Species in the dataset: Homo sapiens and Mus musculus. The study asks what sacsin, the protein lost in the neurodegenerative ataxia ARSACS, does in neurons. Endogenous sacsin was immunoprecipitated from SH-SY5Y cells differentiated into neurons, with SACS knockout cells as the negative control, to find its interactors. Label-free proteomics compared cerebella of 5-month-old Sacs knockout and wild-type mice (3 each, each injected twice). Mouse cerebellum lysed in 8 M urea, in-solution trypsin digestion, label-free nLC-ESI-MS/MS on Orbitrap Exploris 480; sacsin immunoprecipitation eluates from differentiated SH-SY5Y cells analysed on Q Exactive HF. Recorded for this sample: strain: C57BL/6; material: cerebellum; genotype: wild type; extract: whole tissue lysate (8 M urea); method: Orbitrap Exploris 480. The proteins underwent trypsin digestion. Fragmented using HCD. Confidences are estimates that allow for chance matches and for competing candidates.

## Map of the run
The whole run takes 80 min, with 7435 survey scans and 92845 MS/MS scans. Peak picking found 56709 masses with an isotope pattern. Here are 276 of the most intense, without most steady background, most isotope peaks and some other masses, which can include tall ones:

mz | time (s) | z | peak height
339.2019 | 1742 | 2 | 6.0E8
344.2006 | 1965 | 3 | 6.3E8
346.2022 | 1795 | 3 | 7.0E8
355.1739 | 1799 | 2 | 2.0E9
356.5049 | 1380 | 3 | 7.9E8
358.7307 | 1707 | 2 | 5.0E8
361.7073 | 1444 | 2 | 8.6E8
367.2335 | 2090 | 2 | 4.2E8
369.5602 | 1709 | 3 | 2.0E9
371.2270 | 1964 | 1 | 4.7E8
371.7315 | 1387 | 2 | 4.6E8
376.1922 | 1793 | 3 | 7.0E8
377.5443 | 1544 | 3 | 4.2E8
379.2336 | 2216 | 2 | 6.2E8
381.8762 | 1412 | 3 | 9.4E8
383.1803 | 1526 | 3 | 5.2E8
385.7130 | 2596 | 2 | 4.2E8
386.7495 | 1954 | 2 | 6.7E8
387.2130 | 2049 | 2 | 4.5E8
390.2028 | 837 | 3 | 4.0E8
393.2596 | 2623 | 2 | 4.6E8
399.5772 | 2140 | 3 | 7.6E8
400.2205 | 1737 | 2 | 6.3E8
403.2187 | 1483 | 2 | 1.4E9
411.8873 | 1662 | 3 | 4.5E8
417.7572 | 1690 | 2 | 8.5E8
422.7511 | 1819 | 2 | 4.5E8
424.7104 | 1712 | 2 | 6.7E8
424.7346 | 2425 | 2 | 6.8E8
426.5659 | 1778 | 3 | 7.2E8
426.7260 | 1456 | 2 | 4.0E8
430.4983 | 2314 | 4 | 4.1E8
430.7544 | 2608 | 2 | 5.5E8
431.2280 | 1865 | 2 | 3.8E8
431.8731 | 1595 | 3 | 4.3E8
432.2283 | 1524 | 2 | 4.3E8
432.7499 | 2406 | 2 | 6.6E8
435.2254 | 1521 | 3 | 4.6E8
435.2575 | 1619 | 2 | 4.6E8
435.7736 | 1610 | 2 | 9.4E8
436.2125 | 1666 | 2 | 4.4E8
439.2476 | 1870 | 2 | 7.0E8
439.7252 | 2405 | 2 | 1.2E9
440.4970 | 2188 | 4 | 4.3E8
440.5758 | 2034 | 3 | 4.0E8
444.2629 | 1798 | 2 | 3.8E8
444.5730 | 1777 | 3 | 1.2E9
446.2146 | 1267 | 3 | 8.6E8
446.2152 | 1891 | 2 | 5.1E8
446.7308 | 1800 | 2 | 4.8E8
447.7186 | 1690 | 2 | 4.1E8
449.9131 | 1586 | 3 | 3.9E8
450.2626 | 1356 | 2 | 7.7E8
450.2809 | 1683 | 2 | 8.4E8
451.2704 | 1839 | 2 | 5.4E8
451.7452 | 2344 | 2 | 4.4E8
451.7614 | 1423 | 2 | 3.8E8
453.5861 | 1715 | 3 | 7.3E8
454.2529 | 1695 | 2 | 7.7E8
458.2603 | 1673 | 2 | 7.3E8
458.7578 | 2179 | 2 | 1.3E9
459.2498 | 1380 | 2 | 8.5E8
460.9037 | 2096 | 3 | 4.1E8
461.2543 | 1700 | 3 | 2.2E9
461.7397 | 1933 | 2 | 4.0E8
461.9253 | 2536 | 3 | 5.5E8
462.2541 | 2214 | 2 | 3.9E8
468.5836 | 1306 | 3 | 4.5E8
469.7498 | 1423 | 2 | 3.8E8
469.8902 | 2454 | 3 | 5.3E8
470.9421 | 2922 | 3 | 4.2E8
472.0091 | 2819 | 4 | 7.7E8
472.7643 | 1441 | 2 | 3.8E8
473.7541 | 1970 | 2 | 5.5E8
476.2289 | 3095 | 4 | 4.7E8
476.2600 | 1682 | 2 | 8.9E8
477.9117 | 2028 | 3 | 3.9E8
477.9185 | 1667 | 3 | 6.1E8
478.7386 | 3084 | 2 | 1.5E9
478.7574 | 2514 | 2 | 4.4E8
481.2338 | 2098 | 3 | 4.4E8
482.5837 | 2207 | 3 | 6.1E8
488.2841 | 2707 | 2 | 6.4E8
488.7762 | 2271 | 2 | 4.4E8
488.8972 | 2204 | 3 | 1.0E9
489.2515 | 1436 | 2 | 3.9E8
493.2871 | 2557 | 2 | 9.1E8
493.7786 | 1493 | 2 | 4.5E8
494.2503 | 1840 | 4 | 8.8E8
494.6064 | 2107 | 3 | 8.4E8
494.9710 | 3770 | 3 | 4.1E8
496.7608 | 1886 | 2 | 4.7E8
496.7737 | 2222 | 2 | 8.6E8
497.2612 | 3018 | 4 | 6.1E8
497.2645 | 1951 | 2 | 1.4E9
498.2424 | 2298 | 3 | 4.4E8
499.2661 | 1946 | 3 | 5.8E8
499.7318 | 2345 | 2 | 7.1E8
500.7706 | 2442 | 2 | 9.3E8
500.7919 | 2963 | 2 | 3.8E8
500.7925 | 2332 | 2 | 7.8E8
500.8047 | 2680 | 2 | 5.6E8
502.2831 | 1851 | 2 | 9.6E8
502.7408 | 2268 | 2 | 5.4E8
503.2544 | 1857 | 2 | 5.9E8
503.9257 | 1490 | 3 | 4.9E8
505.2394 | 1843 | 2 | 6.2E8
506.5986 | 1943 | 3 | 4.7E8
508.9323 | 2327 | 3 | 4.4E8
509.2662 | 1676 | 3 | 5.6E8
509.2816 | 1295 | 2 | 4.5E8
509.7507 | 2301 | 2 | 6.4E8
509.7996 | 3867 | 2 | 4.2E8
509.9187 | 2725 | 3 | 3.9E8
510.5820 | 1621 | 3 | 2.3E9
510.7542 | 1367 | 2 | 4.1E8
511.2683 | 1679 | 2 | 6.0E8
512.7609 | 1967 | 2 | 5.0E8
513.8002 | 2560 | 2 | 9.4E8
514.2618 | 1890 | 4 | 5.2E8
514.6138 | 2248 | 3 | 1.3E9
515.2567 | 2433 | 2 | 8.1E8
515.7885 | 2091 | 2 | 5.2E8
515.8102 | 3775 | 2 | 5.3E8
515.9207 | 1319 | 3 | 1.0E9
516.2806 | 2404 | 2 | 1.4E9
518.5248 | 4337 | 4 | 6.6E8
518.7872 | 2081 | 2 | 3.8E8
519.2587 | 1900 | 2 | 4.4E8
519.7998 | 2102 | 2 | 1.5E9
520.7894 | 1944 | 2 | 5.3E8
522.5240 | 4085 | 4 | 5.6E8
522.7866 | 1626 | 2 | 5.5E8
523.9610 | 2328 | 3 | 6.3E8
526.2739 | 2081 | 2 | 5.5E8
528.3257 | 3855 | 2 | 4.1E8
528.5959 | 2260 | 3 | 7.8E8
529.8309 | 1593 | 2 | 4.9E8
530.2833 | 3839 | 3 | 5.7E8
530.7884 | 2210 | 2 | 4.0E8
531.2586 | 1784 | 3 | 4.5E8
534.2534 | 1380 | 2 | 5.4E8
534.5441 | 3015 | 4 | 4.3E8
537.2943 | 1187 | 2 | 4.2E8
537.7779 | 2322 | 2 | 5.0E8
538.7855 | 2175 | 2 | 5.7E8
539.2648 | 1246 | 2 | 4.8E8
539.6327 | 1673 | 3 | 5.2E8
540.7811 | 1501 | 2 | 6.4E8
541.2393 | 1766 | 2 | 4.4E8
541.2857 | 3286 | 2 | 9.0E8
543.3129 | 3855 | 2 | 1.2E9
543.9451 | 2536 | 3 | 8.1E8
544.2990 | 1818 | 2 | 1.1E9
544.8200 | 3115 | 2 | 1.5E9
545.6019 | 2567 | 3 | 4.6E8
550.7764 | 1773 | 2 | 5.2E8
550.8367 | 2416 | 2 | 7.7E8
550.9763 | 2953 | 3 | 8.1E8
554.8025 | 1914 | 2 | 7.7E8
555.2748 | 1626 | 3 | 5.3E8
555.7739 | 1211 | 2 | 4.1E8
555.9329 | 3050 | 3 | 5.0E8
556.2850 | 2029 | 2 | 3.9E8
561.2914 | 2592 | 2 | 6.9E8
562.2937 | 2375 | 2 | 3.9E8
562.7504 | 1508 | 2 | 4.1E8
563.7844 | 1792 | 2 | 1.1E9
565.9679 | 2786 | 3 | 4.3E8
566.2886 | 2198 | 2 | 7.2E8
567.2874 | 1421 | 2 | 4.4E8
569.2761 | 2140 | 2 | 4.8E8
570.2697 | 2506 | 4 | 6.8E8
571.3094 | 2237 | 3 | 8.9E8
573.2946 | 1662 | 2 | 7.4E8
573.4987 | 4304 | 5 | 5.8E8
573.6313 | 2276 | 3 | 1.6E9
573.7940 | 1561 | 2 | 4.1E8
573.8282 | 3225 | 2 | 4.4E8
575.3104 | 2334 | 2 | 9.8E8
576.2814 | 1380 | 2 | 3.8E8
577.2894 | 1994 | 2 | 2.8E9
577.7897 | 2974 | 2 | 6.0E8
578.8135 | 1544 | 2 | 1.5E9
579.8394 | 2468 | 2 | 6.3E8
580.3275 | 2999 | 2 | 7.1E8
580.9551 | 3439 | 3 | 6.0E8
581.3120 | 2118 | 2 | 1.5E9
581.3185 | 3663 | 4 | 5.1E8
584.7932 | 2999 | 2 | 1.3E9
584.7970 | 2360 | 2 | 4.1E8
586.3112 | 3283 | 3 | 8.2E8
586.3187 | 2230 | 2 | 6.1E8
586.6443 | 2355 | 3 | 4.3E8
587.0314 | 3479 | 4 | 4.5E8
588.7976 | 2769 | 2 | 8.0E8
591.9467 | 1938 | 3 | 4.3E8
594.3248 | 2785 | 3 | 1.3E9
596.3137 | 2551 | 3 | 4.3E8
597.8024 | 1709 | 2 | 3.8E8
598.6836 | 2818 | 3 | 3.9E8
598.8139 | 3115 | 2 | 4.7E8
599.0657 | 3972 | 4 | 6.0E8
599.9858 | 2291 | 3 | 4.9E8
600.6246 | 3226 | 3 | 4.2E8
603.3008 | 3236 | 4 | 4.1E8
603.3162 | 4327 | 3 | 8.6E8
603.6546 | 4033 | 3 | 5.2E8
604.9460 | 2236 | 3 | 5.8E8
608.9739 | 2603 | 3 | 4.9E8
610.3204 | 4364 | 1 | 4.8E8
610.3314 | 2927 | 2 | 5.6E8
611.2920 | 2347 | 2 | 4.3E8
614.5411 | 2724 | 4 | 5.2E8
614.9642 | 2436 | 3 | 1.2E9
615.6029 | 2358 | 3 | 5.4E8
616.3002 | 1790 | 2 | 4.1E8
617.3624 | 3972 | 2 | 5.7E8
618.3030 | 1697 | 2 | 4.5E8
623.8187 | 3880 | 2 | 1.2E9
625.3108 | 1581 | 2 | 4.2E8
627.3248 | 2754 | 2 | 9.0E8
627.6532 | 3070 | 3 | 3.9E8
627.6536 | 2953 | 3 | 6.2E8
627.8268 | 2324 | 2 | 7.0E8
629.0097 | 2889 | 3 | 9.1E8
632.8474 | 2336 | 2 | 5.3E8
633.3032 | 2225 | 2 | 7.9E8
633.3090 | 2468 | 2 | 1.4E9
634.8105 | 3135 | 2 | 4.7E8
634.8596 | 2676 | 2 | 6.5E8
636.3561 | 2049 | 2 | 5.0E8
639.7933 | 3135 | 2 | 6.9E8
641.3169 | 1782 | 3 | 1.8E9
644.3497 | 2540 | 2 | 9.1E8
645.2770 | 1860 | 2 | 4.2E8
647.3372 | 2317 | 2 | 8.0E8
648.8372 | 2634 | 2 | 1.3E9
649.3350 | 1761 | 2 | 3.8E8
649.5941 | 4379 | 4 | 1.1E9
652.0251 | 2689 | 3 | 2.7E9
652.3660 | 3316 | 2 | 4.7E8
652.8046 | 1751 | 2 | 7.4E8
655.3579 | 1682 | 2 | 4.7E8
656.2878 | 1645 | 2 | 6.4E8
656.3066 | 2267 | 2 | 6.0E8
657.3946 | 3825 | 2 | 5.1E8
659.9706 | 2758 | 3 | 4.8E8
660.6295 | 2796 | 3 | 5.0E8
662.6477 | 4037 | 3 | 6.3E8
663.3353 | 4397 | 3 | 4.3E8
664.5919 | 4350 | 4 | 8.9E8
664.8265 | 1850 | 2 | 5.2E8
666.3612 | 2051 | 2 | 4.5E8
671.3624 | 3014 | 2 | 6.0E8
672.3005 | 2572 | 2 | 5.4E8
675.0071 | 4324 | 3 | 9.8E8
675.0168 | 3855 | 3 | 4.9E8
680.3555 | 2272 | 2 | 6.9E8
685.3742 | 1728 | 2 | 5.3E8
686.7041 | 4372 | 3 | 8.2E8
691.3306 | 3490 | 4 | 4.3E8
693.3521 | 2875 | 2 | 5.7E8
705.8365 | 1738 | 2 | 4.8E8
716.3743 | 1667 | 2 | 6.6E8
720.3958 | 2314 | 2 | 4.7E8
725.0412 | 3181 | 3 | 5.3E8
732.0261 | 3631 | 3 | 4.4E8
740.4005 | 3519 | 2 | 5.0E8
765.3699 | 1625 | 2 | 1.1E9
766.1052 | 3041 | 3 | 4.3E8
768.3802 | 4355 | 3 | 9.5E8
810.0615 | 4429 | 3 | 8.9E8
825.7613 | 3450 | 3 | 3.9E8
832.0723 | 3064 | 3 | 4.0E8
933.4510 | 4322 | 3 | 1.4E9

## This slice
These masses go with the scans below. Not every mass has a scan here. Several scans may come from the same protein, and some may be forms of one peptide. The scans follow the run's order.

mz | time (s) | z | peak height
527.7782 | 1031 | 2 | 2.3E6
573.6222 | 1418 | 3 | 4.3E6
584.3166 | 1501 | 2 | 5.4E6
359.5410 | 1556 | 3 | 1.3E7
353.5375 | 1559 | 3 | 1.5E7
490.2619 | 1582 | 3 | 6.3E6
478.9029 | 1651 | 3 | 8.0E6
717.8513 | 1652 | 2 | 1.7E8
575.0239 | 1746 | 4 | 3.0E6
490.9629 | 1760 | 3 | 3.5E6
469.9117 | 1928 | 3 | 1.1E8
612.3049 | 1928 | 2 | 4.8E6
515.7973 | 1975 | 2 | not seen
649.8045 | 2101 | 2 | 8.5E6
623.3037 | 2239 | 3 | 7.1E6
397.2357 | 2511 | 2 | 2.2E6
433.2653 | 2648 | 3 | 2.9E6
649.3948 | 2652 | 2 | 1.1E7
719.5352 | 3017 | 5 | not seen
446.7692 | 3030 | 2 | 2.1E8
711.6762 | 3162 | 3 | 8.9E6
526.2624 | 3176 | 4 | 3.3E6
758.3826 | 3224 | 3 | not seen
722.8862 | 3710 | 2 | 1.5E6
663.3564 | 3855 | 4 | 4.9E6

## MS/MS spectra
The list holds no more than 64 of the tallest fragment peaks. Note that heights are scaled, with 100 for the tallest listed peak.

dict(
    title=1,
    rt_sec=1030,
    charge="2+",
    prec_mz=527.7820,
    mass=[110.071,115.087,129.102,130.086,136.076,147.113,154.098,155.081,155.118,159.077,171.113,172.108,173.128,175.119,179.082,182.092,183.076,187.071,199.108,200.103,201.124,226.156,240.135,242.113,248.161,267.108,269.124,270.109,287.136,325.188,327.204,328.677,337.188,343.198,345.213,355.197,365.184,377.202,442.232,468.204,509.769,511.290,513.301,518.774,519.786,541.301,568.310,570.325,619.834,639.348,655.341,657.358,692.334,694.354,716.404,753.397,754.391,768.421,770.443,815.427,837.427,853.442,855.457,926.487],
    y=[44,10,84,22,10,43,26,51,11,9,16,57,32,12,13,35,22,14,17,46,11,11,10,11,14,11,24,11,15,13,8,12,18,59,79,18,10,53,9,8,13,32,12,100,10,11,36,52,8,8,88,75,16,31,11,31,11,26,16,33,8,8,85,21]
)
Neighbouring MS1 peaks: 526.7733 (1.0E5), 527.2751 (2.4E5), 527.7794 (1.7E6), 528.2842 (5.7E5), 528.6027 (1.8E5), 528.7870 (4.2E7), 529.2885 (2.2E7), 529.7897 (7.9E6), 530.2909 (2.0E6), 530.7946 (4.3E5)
Sequence: QASLDFFVK
Reliability: 90%
Close rivals: none
Source protein: SCAN domain-containing protein 3 (SCAND3, Q6R2W3, Homo sapiens)
Fragment ions: y1 at 147.113; y5 at 655.341; y6 at 768.421; y7 at 855.457; y8 at 926.487; b2 at 200.103; b3 at 287.136; y1-H2O at 129.102; y1-NH3 at 130.086; b2-H2O at 182.092; b2-NH3 at 183.076; b3-H2O at 269.124; b3-NH3 at 270.109; a2 at 172.108; p-H2O++ at 518.774

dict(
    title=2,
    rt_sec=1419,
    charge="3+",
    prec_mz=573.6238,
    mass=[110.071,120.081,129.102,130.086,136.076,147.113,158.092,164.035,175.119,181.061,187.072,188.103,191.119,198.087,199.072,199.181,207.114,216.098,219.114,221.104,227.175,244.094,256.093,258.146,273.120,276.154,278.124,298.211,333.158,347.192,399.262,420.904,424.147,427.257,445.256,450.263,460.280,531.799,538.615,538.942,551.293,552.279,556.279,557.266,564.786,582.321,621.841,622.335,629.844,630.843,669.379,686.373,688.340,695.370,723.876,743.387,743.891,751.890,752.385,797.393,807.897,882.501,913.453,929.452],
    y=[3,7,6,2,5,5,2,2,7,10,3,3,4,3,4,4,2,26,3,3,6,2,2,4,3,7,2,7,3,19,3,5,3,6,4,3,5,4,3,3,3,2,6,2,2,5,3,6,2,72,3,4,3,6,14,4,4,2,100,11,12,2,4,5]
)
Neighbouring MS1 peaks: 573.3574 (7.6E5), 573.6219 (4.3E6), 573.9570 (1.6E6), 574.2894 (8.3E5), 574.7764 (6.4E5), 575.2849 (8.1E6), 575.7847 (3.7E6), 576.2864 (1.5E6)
Sequence: SQGGEPTYNVAVGRAGR
Reliability: 99%
Close rivals: none
Source protein: Profilin-2 (Pfn2, Q9JJV2)
Fragment ions: y1 at 175.119; y9++ at 450.263; y10++ at 531.799; y11++ at 582.321; y12++ at 630.843; y13++ at 695.370; y14++ at 723.876; y15++ at 752.385; b2 at 216.098; b3 at 273.120; y1-NH3 at 158.092; y7-NH3 at 669.379; y9-NH3 at 882.501; y12-H2O++ at 621.841; y12-NH3++ at 622.335; y13-H2O++ at 686.373; y15-H2O++ at 743.387; y16-NH3++ at 807.897; b2-H2O at 198.087; b2-NH3 at 199.072; b3-NH3 at 256.093; a2 at 188.103; internal GE at 187.072; internal GGE at 244.094; immonium Y at 136.076; y15-H2O++ M+1 at 743.891

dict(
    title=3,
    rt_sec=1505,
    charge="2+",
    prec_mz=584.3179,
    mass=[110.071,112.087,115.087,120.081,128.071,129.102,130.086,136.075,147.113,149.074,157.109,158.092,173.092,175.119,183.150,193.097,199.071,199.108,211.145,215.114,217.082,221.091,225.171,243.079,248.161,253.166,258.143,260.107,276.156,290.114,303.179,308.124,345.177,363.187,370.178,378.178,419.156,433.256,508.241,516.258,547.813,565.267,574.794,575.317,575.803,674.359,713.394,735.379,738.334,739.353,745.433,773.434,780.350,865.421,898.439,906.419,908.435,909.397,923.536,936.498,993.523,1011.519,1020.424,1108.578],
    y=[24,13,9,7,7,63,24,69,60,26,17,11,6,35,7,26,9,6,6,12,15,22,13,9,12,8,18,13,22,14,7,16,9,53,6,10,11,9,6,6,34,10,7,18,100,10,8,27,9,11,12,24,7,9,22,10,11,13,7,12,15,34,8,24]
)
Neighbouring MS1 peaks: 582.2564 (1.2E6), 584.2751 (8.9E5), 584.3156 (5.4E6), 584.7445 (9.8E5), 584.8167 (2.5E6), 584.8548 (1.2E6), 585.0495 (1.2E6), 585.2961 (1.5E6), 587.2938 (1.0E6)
Sequence: RLYPGSVYGR
Reliability: 99%
Close rivals: none
Source protein: Structural maintenance of chromosomes protein 1A (Smc1a, Q9CU62)
Fragment ions: y1 at 175.119; y7 at 735.379; y8 at 898.439; y9 at 1011.519; b3 at 433.256; b6 at 674.359; b7 at 773.434; b8 at 936.498; b9 at 993.523; y1-H2O at 157.109; y1-NH3 at 158.092; y2-NH3 at 215.114; y3-NH3 at 378.178; b2-NH3 at 253.166; a7 at 745.433; p-H2O++ at 575.317; p-NH3++ at 575.803; immonium R-NH3 at 112.087; immonium Y at 136.075

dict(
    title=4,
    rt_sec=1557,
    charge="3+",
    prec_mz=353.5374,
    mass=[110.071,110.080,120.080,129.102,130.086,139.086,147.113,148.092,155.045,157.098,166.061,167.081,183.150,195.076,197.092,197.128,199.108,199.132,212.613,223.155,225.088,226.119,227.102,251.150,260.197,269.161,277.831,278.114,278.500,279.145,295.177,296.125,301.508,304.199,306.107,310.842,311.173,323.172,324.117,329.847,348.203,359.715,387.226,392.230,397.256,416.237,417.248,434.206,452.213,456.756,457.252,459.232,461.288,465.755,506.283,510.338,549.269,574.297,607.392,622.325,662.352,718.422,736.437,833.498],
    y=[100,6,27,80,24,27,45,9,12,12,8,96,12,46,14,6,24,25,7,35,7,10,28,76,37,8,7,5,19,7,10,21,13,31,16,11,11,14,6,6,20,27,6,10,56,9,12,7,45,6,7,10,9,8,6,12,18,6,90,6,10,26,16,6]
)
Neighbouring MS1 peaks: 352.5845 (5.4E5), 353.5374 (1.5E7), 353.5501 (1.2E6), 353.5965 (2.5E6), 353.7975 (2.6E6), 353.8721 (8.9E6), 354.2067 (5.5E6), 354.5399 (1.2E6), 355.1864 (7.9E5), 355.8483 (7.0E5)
Sequence: GVS(-h2o)PEPIHLK
Reliability: 85%
Close rivals: none
Source protein: Dynamin-1-like protein (Dnm1l, Q8K1M6)
Fragment ions: y1 at 147.113; y2 at 260.197; y3 at 397.256; y3++ at 199.132; y4 at 510.338; y5 at 607.392; y5++ at 304.199; y6 at 736.437; y7 at 833.498; y7++ at 417.248; y7+++ at 278.500; y8+++ at 301.508; b2 at 157.098; b3 at 226.119; b4 at 323.172; b5 at 452.213; b6 at 549.269; b7 at 662.352; b9++ at 456.756; y1-NH3 at 130.086; y6-H2O at 718.422; y6-H2O++ at 359.715; b2-H2O at 139.086; b5-H2O at 434.206; a2 at 129.102; a4 at 295.177; internal S(-h2o)P at 167.081; internal PE-CO at 199.108; internal IH-CO at 223.155; internal PE at 227.102; internal IH at 251.150; internal S(-h2o)PE-H2O at 278.114; internal S(-h2o)PE at 296.125; internal PIH at 348.203; internal PIHL at 461.288; internal PEPIH at 574.297; immonium H at 110.071

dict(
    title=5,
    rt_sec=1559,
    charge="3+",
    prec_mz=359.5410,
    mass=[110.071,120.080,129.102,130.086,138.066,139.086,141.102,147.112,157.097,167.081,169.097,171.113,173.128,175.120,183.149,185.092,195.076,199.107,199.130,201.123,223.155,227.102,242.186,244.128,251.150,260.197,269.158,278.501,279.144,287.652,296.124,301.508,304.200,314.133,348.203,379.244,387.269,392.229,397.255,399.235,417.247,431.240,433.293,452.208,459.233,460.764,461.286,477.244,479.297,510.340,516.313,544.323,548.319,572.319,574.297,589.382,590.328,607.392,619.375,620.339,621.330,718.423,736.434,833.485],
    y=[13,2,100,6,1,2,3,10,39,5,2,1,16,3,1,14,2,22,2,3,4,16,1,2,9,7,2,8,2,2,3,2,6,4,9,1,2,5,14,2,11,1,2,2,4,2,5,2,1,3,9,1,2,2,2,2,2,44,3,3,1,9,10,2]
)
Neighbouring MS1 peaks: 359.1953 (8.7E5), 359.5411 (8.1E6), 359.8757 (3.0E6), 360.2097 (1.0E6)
Against scan 4, the neutral mass is about 18.01 Da heavier. Recurring here: that scan's y3++, y4, y5, y5++, y6, y7, y7++ and y7+++. Shifted by that mass: scan 4's b3 to 244.128.
Sequence: GVSPEPIHLK
Reliability: 99%
Close rivals: none
Source protein: Dynamin-1-like protein (Dnm1l, Q8K1M6)
Fragment ions: y1 at 147.112; y2 at 260.197; y3 at 397.255; y3++ at 199.130; y4 at 510.340; y5 at 607.392; y5++ at 304.200; y6 at 736.434; y7 at 833.485; y7++ at 417.247; y7+++ at 278.501; y8++ at 460.764; b2 at 157.097; b3 at 244.128; y1-NH3 at 130.086; y2-H2O at 242.186; y3-H2O at 379.244; y6-H2O at 718.423; b2-H2O at 139.086; a2 at 129.102; internal SP-H2O at 167.081; internal SP at 185.092; internal PE-CO at 199.107; internal IH-CO at 223.155; internal PE at 227.102; internal IH at 251.150; internal SPE-H2O at 296.124; internal SPE at 314.133; internal PIH at 348.203; internal PIHL at 461.286; internal EPIH at 477.244; internal PEPIH at 574.297; immonium H at 110.071

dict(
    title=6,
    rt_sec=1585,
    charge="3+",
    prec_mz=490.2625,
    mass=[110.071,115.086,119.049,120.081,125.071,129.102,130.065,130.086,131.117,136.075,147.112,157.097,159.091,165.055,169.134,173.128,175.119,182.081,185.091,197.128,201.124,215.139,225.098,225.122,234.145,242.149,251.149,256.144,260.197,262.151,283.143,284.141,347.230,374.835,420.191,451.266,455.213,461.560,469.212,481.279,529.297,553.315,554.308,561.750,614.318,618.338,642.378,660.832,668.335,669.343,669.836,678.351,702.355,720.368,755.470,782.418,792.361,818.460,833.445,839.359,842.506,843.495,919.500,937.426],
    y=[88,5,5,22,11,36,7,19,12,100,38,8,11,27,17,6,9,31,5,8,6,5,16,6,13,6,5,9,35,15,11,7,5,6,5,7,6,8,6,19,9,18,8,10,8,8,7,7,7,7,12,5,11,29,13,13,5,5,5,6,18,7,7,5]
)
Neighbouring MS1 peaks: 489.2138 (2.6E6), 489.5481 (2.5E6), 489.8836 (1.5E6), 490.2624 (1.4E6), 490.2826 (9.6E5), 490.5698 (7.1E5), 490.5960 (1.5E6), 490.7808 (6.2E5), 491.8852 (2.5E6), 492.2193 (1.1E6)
Sequence: LQNGHTSLAAELSK
Reliability: 99%
Close rivals: none
Source protein: E3 SUMO-protein ligase RanBP2 (Ranbp2, Q9ERU9)
Fragment ions: y1 at 147.112; y2 at 234.145; y3 at 347.230; y6 at 618.338; y8 at 818.460; y9 at 919.500; y12++ at 614.318; y13++ at 678.351; b2 at 242.149; y1-H2O at 129.102; y1-NH3 at 130.086; y5-H2O at 529.297; y13-H2O++ at 669.343; y13-NH3++ at 669.836; b2-NH3 at 225.122; immonium H at 110.071

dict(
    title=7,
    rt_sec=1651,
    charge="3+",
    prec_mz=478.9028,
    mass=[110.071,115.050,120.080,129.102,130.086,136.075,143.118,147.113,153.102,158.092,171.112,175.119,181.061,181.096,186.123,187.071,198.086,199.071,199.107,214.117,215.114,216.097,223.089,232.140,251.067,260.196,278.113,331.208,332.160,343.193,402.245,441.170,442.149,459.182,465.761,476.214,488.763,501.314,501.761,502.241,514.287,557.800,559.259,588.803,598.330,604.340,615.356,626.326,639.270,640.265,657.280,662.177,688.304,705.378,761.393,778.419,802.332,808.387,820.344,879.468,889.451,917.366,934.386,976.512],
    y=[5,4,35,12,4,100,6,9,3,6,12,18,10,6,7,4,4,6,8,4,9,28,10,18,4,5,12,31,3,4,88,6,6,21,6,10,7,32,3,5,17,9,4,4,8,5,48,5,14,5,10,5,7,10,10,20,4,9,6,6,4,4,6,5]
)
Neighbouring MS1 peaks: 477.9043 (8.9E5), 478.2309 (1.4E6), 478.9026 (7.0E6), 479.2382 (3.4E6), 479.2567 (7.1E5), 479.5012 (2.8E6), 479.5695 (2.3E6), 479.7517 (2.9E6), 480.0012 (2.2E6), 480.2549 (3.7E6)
Compared with scan 2, the neutral mass is about 284.16 Da lighter. The peaks in common include that scan's b2 and y1. Shifted by that mass, divided by the ion's charge: scan 2's y12++ to 488.763 (y9++ here).
Sequence: SQGGEPTYNVAVGR
Reliability: 99%
Close rivals: none
Source protein: Profilin-2 (Pfn2, Q9JJV2)
Fragment ions: y1 at 175.119; y2 at 232.140; y3 at 331.208; y4 at 402.245; y5 at 501.314; y6 at 615.356; y7 at 778.419; y8 at 879.468; y9 at 976.512; y9++ at 488.763; b2 at 216.097; b5 at 459.182; b7 at 657.280; b8 at 820.344; b9 at 934.386; y1-NH3 at 158.092; y2-NH3 at 215.114; y6-NH3 at 598.330; y7-NH3 at 761.393; b2-H2O at 198.086; b2-NH3 at 199.071; b5-H2O at 441.170; b7-H2O at 639.270; b8-H2O at 802.332; b9-NH3 at 917.366; internal GG at 115.050; internal VA-CO at 143.118; internal VA at 171.112; internal PT-H2O at 181.096; internal NV-CO at 186.123; internal GE at 187.071; internal PT at 199.107; internal NV at 214.117; internal YN at 278.113; internal PTYN at 476.214; immonium Y at 136.075

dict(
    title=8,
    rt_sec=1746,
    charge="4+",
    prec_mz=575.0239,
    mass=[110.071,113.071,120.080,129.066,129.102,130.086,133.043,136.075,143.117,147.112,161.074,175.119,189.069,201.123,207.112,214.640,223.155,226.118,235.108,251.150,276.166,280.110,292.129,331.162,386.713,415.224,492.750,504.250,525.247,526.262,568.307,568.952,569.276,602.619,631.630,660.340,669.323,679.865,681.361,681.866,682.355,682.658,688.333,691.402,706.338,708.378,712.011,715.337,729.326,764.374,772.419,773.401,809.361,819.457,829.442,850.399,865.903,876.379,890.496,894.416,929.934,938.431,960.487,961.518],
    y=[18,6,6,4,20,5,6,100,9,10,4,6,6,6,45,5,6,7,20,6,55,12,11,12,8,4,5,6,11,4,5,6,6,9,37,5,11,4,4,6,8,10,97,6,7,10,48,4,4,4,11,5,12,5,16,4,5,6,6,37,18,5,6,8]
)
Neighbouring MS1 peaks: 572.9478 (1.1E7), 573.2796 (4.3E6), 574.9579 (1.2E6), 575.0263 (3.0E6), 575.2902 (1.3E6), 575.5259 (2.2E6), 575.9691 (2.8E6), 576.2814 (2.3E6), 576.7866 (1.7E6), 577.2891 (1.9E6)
Sequence: YAGLSTC(cam)FRQEVGSHGRDTR
Reliability: 90%
Close rivals: none
Source protein: Serine--tRNA ligase, cytoplasmic (Sars1, P26638)
Fragment ions: y1 at 175.119; y2 at 276.166; y9++ at 492.750; y15+++ at 602.619; y16+++ at 631.630; y17+++ at 669.323; y18+++ at 688.333; y19+++ at 712.011; b2 at 235.108; b3 at 292.129; y13-NH3++ at 764.374; y15-H2O++ at 894.416; y16-NH3++ at 938.431; a2 at 207.112; internal AG at 129.066; internal LS at 201.123; immonium H at 110.071; immonium F at 120.080; immonium C(cam) at 133.043; immonium Y at 136.075

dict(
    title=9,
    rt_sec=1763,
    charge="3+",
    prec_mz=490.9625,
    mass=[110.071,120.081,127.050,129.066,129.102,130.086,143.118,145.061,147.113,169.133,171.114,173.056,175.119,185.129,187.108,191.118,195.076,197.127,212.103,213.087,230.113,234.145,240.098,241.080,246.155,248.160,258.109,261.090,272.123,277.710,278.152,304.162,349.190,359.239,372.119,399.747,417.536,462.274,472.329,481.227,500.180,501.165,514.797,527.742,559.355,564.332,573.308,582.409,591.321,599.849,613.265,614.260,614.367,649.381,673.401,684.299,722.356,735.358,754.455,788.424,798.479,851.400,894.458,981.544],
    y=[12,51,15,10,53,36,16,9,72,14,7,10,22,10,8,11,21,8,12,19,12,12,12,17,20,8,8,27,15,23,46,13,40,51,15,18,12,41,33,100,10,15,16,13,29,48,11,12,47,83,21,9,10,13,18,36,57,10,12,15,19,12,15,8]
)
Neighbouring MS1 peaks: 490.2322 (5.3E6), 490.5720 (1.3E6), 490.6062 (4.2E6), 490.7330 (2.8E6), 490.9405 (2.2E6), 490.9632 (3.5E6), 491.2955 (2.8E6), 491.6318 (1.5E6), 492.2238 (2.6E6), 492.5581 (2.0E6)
Sequence: KRIALTDNSLIAR
Reliability: 99%
Close rivals: none
Source protein: Large ribosomal subunit protein uL30 (Rpl7, P14148)
Fragment ions: y1 at 175.119; y2 at 246.155; y3 at 359.239; y4 at 472.329; y5 at 559.355; y6 at 673.401; y7 at 788.424; b5 at 582.409; b7 at 798.479; b7++ at 399.747; b9-H2O at 981.544
Probable second peptide in the scan: QEMELAMK (2+, m/z 490.23): y1 at 147.113; b2 at 258.109; y2 at 278.152; y3 at 349.190; y4 at 462.274; y5 at 591.321; y6 at 722.356; y7 at 851.400

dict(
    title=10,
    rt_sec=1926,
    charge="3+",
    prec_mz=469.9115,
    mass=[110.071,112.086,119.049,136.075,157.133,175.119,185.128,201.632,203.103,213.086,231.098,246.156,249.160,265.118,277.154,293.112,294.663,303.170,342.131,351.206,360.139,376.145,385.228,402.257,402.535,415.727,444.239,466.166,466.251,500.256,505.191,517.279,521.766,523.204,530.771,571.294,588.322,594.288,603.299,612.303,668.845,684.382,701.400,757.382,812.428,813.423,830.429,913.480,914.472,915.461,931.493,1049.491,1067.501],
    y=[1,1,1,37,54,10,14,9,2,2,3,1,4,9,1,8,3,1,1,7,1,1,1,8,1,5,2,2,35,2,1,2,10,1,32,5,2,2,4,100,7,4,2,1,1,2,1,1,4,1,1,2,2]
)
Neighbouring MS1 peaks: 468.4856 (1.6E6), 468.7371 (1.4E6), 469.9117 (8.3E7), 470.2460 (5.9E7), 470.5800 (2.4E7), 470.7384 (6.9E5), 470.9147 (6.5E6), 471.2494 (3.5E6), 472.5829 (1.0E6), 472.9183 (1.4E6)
Sequence: ALYETELADARR
Reliability: 99%
Close rivals: none
Source protein: Lamin-B1 (Lmnb1, P14733)
Fragment ions: y1 at 175.119; y3 at 402.257; y3++ at 201.632; y4 at 517.279; y5 at 588.322; y5++ at 294.663; y6 at 701.400; y6++ at 351.206; y7++ at 415.727; y8 at 931.493; y8++ at 466.251; y9++ at 530.771; y10++ at 612.303; y11++ at 668.845; b2 at 185.128; y3-NH3 at 385.228; y4-NH3 at 500.256; y5-NH3 at 571.294; y6-NH3 at 684.382; y7-H2O at 812.428; y7-NH3 at 813.423; y8-H2O at 913.480; y8-NH3 at 914.472; y9-H2O++ at 521.766; y10-H2O++ at 603.299; a2 at 157.133; internal ET-CO at 203.103; internal ET-H2O at 213.086; internal ET at 231.098; internal LY-CO at 249.160; internal YE-CO at 265.118; internal LY at 277.154; internal YE at 293.112; internal ETE-H2O at 342.131; internal ETE at 360.139; internal YETE at 523.204; immonium R-NH3 at 112.086; immonium Y at 136.075

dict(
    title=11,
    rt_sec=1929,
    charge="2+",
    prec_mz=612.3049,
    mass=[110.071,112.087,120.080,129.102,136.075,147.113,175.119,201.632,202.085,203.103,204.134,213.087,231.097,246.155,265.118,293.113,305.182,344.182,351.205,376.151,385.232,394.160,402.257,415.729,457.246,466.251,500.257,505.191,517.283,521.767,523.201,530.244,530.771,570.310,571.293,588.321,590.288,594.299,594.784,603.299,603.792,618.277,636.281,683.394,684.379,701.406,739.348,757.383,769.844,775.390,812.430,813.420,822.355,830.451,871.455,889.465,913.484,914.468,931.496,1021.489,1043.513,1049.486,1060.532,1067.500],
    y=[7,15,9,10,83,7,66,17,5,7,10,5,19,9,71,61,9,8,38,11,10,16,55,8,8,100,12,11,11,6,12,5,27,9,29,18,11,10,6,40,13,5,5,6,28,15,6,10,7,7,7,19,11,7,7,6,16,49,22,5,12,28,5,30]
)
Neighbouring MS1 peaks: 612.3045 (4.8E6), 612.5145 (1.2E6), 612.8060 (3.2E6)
Relative to scan 10, the neutral mass is about 184.12 Da lighter. The two peak together, so the shorter may have broken off the longer in the ion source. Recurring here: scan 10's y4, y5, y6, y6++, y7++, y8, y8++ and y9++.
Sequence: YETELADARR
Reliability: 99%
Close rivals: none
Source protein: Lamin-B1 (Lmnb1, P14733)
Fragment ions: y1 at 175.119; y3 at 402.257; y4 at 517.283; y5 at 588.321; y6 at 701.406; y6++ at 351.205; y7 at 830.451; y7++ at 415.729; y8 at 931.496; y8++ at 466.251; y9 at 1060.532; y9++ at 530.771; b2 at 293.113; b3 at 394.160; b4 at 523.201; b5 at 636.281; b7 at 822.355; b9 at 1049.486; y3-NH3 at 385.232; y4-NH3 at 500.257; y5-H2O at 570.310; y5-NH3 at 571.293; y6-H2O at 683.394; y6-NH3 at 684.379; y7-H2O at 812.430; y7-NH3 at 813.420; y8-H2O at 913.484; y8-NH3 at 914.468; y8-H2O++ at 457.246; y9-NH3 at 1043.513; y9-H2O++ at 521.767; b3-H2O at 376.151; b4-H2O at 505.191; b5-H2O at 618.277; a2 at 265.118; a9 at 1021.489; p-H2O++ at 603.299; p-NH3++ at 603.792; internal ET-CO at 203.103; internal ET-H2O at 213.087; internal ET at 231.097; internal TEL at 344.182; immonium R-NH3 at 112.087; immonium Y at 136.075

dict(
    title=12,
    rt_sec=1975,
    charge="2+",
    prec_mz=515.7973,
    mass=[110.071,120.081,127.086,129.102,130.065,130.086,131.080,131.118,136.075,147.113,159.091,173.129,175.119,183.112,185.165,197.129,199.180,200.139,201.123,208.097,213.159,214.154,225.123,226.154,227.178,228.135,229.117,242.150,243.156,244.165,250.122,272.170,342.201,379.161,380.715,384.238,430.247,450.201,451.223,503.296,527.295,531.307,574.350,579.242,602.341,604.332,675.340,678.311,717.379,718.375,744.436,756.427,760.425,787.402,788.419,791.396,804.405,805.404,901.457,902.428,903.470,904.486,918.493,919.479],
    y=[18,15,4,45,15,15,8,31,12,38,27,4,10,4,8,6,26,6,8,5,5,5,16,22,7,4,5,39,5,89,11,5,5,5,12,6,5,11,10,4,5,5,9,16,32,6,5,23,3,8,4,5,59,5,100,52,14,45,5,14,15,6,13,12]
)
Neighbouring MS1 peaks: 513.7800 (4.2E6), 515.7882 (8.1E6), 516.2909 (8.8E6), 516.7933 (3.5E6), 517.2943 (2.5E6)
Sequence: unknown

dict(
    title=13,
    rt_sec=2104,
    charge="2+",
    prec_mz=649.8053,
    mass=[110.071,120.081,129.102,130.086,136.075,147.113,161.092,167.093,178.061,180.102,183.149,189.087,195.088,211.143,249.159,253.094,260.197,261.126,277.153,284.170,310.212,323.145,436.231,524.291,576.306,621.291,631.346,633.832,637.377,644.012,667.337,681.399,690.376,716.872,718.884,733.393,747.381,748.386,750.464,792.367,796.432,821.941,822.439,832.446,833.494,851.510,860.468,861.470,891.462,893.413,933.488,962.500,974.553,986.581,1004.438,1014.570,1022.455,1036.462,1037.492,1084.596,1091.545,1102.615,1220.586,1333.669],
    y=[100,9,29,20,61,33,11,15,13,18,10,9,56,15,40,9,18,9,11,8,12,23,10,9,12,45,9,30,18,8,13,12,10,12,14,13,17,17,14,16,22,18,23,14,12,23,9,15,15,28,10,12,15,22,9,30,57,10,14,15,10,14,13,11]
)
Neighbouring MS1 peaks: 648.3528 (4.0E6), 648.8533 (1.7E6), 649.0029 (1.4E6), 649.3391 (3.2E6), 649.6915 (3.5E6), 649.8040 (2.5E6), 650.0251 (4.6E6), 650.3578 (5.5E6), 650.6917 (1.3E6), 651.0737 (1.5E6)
Sequence: YIETSELCGGAR
Reliability: 70%
Close rivals: none
Source protein: Dynamin-1-like protein (Dnm1l, Q8K1M6), if the peptide is right
Fragment ions: y8 at 792.367; y9 at 893.413; y10 at 1022.455; b2 at 277.153; y10-H2O at 1004.438; a2 at 249.159; immonium Y at 136.075

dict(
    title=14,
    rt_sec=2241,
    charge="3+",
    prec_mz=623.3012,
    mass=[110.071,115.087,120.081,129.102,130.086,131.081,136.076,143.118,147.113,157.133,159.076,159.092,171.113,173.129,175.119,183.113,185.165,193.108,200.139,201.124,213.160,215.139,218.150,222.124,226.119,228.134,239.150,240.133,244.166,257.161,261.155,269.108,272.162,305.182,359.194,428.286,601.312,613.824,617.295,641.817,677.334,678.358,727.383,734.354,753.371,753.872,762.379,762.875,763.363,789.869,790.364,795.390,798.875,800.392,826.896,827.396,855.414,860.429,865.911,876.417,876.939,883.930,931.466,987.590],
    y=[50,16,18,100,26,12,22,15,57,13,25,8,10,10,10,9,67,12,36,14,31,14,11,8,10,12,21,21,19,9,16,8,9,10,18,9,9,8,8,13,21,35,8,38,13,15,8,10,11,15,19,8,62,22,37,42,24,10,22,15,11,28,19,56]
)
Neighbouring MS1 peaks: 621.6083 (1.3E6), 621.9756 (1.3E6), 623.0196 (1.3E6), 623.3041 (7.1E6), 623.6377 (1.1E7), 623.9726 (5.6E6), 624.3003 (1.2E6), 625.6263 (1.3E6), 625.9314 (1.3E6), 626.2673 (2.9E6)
Sequence: TGLENAQDRFATMTANK
Reliability: 99%
Close rivals: none
Source protein: E3 SUMO-protein ligase RanBP2 (Ranbp2, Q9ERU9)
Fragment ions: y1 at 147.113; y2 at 261.155; y2++ at 131.081; y11++ at 641.817; y12++ at 677.334; y13++ at 734.354; y14++ at 798.875; y15++ at 855.414; y16++ at 883.930; b2 at 159.076; b3 at 272.162; y1-H2O at 129.102; y1-NH3 at 130.086; y14-H2O++ at 789.869; y14-NH3++ at 790.364; a3 at 244.166; p-H2O+++ at 617.295; immonium F at 120.081

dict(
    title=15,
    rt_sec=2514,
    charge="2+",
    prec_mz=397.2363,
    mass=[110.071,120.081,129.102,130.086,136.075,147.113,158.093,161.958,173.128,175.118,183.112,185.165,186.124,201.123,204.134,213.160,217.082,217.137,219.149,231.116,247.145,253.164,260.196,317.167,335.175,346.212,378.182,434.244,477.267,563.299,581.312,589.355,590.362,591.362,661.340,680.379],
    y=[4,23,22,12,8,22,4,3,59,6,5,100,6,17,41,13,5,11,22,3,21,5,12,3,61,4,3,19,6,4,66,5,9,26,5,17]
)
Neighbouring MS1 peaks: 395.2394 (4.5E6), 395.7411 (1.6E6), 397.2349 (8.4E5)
Sequence: LVFVMGK
Reliability: 99%
Close rivals: none
Source protein: Profilin-2 (Pfn2, Q9JJV2)
Fragment ions: y1 at 147.113; y2 at 204.134; y3 at 335.175; y4 at 434.244; y5 at 581.312; y6 at 680.379; b2 at 213.160; y1-H2O at 129.102; y1-NH3 at 130.086; y2-H2O at 186.124; a2 at 185.165; internal VF-CO at 219.149; internal VM at 231.116; internal VF at 247.145; internal VFV at 346.212; internal FVM at 378.182; immonium F at 120.081

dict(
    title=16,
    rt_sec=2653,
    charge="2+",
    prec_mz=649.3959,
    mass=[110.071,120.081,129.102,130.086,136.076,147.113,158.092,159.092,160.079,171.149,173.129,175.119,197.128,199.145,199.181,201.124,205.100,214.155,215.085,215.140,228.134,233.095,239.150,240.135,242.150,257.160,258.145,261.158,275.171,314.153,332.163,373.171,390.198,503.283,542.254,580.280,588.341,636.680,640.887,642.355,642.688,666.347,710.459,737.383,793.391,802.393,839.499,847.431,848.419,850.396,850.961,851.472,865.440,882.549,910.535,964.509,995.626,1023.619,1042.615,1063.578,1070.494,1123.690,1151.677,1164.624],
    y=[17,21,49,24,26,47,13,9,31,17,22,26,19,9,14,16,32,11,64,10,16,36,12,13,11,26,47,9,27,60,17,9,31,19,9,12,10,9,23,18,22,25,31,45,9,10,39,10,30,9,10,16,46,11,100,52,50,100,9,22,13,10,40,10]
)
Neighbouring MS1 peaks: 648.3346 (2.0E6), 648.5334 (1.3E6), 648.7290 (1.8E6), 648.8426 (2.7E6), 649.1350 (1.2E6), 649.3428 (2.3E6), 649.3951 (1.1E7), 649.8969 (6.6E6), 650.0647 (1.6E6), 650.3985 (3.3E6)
Sequence: VRLLIDEAIQK
Reliability: 99%
Close rivals: none
Source protein: Serine--tRNA ligase, cytoplasmic (Sars1, P26638)
Fragment ions: y1 at 147.113; y2 at 275.171; y5 at 588.341; y9 at 1042.615; b6 at 710.459; b7 at 839.499; b8 at 910.535; b9 at 1023.619; b10 at 1151.677; y1-H2O at 129.102; y1-NH3 at 130.086; y2-H2O at 257.160; y2-NH3 at 258.145; b2-NH3 at 239.150; a9 at 995.626; a10 at 1123.690; p-NH3++ at 640.887

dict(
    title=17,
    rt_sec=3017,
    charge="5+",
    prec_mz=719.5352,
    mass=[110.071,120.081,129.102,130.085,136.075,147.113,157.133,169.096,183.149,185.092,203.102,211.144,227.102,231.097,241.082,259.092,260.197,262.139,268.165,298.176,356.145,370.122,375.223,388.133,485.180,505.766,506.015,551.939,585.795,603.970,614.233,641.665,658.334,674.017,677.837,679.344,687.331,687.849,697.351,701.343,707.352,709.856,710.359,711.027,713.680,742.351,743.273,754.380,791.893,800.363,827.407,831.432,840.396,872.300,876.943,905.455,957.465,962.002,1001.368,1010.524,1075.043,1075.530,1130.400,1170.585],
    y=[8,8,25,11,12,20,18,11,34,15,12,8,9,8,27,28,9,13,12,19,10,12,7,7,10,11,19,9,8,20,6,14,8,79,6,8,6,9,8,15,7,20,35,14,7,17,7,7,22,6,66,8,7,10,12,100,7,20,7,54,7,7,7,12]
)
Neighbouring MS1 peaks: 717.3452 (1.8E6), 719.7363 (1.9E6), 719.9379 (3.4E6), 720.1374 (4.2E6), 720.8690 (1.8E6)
Sequence: TTIPEEEEEEEEEPIGVAVEEERFHQQGAPR
Reliability: 90%
Close rivals: none
Source protein: Lamin-B1 (Lmnb1, P14733)
Fragment ions: y11++ at 677.837; y12++ at 742.351; y13++ at 791.893; y14++ at 827.407; y14+++ at 551.939; y15++ at 876.943; y16++ at 905.455; y16+++ at 603.970; y17++ at 962.002; y17+++ at 641.665; y18++ at 1010.524; y18+++ at 674.017; y19++ at 1075.043; b2 at 203.102; b7 at 800.363; b2-H2O at 185.092; b3-H2O at 298.176; internal AP at 169.096; internal IP-CO at 183.149; internal IP at 211.144; internal PE at 227.102; internal EE-CO at 231.097; internal EE-H2O at 241.082; internal EE at 259.092; internal PIG at 268.165; internal PEE at 356.145; internal EEE-H2O at 370.122; internal EEE at 388.133; internal PEEEE at 614.233; internal PEEEEE at 743.273; immonium H at 110.071; immonium F at 120.081

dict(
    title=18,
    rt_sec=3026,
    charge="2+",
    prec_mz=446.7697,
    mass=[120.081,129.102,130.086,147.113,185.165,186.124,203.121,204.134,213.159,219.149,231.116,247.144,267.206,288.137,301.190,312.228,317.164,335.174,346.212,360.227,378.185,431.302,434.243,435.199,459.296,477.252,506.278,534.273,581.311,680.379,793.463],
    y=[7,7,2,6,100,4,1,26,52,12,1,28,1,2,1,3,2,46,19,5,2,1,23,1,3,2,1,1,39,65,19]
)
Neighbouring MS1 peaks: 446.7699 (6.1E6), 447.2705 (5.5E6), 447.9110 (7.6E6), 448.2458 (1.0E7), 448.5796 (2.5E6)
Compared with scan 15, this peptide measures about 99.07 Da heavier. Recurring here: that scan's y1, y2, y3, y4, y5 and y6. Moved by the same mass: that scan's b2 to 312.228 (b3 here).
Sequence: VLVFVMGK
Reliability: 99%
Close rivals: none
Source protein: Profilin-2 (Pfn2, Q9JJV2)
Fragment ions: y1 at 147.113; y2 at 204.134; y3 at 335.174; y4 at 434.243; y5 at 581.311; y6 at 680.379; y7 at 793.463; b2 at 213.159; b3 at 312.228; b4 at 459.296; y1-H2O at 129.102; y1-NH3 at 130.086; y2-H2O at 186.124; y3-H2O at 317.164; a2 at 185.165; a4 at 431.302; internal VM-CO at 203.121; internal VF-CO at 219.149; internal VM at 231.116; internal VF at 247.144; internal VMG at 288.137; internal VFV at 346.212; internal LVF at 360.227; internal FVM at 378.185; internal VFVM at 477.252; immonium F at 120.081

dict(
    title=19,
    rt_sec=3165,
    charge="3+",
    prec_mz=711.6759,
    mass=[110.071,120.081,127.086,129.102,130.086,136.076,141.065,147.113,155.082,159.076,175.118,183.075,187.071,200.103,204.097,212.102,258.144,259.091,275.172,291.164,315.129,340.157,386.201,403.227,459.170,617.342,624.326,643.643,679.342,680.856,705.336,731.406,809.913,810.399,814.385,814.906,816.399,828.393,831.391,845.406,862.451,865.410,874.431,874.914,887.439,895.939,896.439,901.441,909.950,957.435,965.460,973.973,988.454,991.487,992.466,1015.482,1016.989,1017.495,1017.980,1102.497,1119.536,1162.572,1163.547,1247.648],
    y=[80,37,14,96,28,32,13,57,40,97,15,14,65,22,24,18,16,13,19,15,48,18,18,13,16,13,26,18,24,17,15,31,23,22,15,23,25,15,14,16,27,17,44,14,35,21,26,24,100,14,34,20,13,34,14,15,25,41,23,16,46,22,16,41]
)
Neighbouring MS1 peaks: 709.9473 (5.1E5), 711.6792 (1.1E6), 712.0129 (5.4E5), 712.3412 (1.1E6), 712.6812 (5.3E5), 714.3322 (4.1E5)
Sequence: DAQAEEEIKQEMNTLQQK
Reliability: 99%
Close rivals: none
Source protein: Structural maintenance of chromosomes protein 1A (Smc1a, Q9CU62)
Fragment ions: y1 at 147.113; y2 at 275.172; y3 at 403.227; y6 at 731.406; y7 at 862.451; y8 at 991.487; y9 at 1119.536; y10 at 1247.648; y10++ at 624.326; y11++ at 680.856; y13++ at 809.913; y14++ at 874.431; y15++ at 909.950; y16++ at 973.973; b2 at 187.071; b3 at 315.129; y1-H2O at 129.102; y1-NH3 at 130.086; y2-NH3 at 258.144; y3-NH3 at 386.201; y7-NH3 at 845.406; y15-NH3++ at 901.441; y16-NH3++ at 965.460; a2 at 159.076; internal AQ at 200.103; internal EE at 259.091; internal AEEE at 459.170

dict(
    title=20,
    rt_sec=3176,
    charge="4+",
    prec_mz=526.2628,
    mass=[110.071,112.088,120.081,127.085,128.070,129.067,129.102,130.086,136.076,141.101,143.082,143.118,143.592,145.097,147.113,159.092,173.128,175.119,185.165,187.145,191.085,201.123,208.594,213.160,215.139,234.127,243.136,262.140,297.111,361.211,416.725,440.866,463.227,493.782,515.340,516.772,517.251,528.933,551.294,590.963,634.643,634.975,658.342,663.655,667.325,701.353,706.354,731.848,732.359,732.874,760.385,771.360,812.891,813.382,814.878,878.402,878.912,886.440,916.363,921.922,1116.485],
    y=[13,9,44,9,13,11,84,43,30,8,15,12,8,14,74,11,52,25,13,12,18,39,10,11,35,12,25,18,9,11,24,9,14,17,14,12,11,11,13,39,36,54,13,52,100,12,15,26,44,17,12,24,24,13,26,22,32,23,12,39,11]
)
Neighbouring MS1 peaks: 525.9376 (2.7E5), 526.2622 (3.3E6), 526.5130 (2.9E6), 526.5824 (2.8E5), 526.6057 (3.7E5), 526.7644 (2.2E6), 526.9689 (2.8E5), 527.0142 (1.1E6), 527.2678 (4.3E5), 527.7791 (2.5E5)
Sequence: LSMWDRPDDLIGRADVDK
Reliability: 99%
Close rivals: none
Source protein: Transcription elongation regulator 1 (Tcerg1, Q8CGF7)
Fragment ions: y1 at 147.113; y2 at 262.140; y3 at 361.211; y7 at 760.385; y9++ at 493.782; y10++ at 551.294; y14+++ at 528.933; y15+++ at 590.963; y16+++ at 634.643; y17+++ at 663.655; b2 at 201.123; b7 at 886.440; b9 at 1116.485; y1-H2O at 129.102; y1-NH3 at 130.086; b6-H2O at 771.360; a2 at 173.128; p+++ at 701.353; immonium R-NH3 at 112.088; immonium W at 159.092; y16+++ M+1 at 634.975

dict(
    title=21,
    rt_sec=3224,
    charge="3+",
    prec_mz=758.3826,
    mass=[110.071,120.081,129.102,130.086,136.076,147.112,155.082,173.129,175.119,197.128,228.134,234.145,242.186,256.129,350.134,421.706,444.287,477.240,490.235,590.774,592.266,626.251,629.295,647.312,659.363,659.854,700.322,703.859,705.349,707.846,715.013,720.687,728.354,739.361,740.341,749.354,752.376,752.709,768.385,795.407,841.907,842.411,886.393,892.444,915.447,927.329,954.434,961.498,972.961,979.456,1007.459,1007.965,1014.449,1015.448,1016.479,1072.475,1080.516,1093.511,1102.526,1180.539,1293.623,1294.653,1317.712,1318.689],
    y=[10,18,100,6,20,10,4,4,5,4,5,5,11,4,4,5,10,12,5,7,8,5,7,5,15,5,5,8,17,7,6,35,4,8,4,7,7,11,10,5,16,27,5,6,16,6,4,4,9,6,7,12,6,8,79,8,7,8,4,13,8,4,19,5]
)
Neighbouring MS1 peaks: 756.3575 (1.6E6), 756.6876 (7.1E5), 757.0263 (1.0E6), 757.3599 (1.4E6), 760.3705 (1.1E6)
Sequence: IKSDFFELLSNHHLDSQSR
Reliability: 99%
Close rivals: none
Source protein: Transcription elongation regulator 1 (Tcerg1, Q8CGF7)
Fragment ions: y1 at 175.119; y4 at 477.240; y5 at 592.266; y6 at 705.349; y7 at 842.411; y7++ at 421.706; y8 at 979.456; y8++ at 490.235; y9 at 1093.511; y10 at 1180.539; y10++ at 590.774; y11 at 1293.623; y11++ at 647.312; y12++ at 703.859; y13++ at 768.385; y14++ at 841.907; y15++ at 915.447; y16++ at 972.961; y17++ at 1016.479; y18++ at 1080.516; y18+++ at 720.687; b2 at 242.186; b11 at 1294.653; y17-H2O++ at 1007.459; y17-NH3++ at 1007.965; b12-NH3++ at 707.846; p-H2O+++ at 752.376; p-NH3+++ at 752.709; internal SDF at 350.134; immonium H at 110.071; immonium F at 120.081

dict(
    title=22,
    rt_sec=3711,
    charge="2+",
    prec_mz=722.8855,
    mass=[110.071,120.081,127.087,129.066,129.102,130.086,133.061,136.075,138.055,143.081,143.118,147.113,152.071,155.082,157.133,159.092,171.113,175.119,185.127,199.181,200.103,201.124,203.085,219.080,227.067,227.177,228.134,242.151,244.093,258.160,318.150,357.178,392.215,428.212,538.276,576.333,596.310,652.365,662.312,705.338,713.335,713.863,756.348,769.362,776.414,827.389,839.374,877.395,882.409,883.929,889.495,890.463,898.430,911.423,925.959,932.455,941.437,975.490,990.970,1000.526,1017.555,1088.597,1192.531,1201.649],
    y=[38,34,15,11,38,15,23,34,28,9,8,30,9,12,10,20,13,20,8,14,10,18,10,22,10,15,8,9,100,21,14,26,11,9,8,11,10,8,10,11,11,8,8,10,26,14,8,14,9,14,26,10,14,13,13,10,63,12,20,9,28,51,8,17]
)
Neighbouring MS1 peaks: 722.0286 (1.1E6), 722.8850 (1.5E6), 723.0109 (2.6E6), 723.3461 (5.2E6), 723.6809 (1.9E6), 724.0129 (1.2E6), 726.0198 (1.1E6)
Sequence: DQIAQLEASLSAAK
Reliability: 99%
Close rivals: none
Source protein: Lamin-B1 (Lmnb1, P14733)
Fragment ions: y1 at 147.113; y6 at 576.333; y8 at 776.414; y9 at 889.495; y10 at 1017.555; y11 at 1088.597; b2 at 244.093; b3 at 357.178; b4 at 428.212; y1-H2O at 129.102; y1-NH3 at 130.086; y2-NH3 at 201.124; y10-NH3 at 1000.526; b2-NH3 at 227.067

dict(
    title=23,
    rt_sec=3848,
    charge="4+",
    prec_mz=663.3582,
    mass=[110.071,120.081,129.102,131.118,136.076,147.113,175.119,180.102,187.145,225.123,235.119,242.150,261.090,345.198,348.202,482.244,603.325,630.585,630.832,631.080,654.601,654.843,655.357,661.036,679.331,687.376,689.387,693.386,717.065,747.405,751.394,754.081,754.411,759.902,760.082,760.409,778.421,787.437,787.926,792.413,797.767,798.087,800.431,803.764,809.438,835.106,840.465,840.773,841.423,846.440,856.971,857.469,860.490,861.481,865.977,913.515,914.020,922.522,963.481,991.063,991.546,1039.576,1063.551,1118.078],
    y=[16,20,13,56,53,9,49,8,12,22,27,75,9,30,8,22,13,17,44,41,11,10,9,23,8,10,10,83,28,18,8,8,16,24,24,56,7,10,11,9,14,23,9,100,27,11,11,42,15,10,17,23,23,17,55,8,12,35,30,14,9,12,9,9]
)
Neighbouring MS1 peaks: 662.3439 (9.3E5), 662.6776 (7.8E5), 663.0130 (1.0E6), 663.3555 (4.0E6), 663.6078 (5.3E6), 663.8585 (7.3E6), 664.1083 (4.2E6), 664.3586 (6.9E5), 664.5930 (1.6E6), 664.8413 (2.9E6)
Sequence: LQMEAPHIIVGTPGRVFDMLNRR
Reliability: 99%
Close rivals: none
Source protein: Eukaryotic initiation factor 4A-I (Eif4a1, P60843)
Fragment ions: y1 at 175.119; y5 at 689.387; y5++ at 345.198; y13++ at 759.902; y14++ at 809.438; y15++ at 865.977; y16++ at 922.522; y17+++ at 661.036; y18++ at 1039.576; y18+++ at 693.386; y19+++ at 717.065; y20+++ at 760.082; y21+++ at 803.764; y22+++ at 846.440; b2 at 242.150; y13-NH3++ at 751.394; y14-H2O++ at 800.431; y15-H2O++ at 856.971; y15-NH3++ at 857.469; y16-H2O++ at 913.515; b2-NH3 at 225.123; internal PH at 235.119; internal ME at 261.090; internal PHI at 348.202; immonium H at 110.071; immonium F at 120.081; y16-H2O++ M+1 at 914.020

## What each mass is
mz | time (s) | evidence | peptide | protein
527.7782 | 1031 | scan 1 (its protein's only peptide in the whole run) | QASLDFFVK | SCAND3 (rests on one peptide)
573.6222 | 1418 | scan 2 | SQGGEPTYNVAVGRAGR | Pfn2
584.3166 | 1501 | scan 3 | RLYPGSVYGR | Smc1a
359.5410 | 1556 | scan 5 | GVSPEPIHLK | Dnm1l
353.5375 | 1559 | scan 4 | GVS(-h2o)PEPIHLK | Dnm1l
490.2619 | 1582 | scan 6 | LQNGHTSLAAELSK | Ranbp2
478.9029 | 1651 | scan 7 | SQGGEPTYNVAVGR | Pfn2
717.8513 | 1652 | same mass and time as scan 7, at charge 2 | SQGGEPTYNVAVGR | Pfn2
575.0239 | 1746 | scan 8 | YAGLSTC(cam)FRQEVGSHGRDTR | Sars1
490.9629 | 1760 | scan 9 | KRIALTDNSLIAR | Rpl7
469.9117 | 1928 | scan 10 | ALYETELADARR | Lmnb1
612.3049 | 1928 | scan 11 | YETELADARR | Lmnb1
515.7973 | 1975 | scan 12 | unassigned | -
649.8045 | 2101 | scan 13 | YIETSELCGGAR (uncertain) | Dnm1l, if the peptide is right
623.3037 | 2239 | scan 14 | TGLENAQDRFATMTANK | Ranbp2
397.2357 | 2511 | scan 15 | LVFVMGK | Pfn2
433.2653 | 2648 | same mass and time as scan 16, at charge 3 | VRLLIDEAIQK | Sars1
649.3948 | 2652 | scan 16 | VRLLIDEAIQK | Sars1
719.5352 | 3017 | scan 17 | TTIPEEEEEEEEEPIGVAVEEERFHQQGAPR | Lmnb1
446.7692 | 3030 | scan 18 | VLVFVMGK | Pfn2
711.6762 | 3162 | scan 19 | DAQAEEEIKQEMNTLQQK | Smc1a
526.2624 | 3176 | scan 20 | LSMWDRPDDLIGRADVDK | Tcerg1
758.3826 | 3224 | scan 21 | IKSDFFELLSNHHLDSQSR | Tcerg1
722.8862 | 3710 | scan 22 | DQIAQLEASLSAAK | Lmnb1
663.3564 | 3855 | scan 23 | LQMEAPHIIVGTPGRVFDMLNRR | Eif4a1

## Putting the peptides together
- Scans 2, 7, 15 and 18: 4 peptides of Profilin-2 (Pfn2, Q9JJV2). These scans cover residues 92-116 of its 140 residues.
- Scans 3 and 19: 2 peptides of Structural maintenance of chromosomes protein 1A (Smc1a, Q9CU62). These scans cover residues 509-518 and 992-1009 of its 1233 residues.
- Scans 6 and 14: 2 peptides of E3 SUMO-protein ligase RanBP2 (Ranbp2, Q9ERU9). These scans cover residues 1394-1410 and 2876-2889 of its 3053 residues.
- Scans 8 and 16: 2 peptides of Serine--tRNA ligase, cytoplasmic (Sars1, P26638). These scans cover residues 106-116 and 294-313 of its 512 residues.
- Scans 10, 11, 17 and 22: 4 peptides of Lamin-B1 (Lmnb1, P14733). These scans cover residues 81-92, 169-182 and 549-579 of its 588 residues.
- Scans 20 and 21: 2 peptides of Transcription elongation regulator 1 (Tcerg1, Q8CGF7). These scans cover residues 555-572 and 797-815 of its 1100 residues.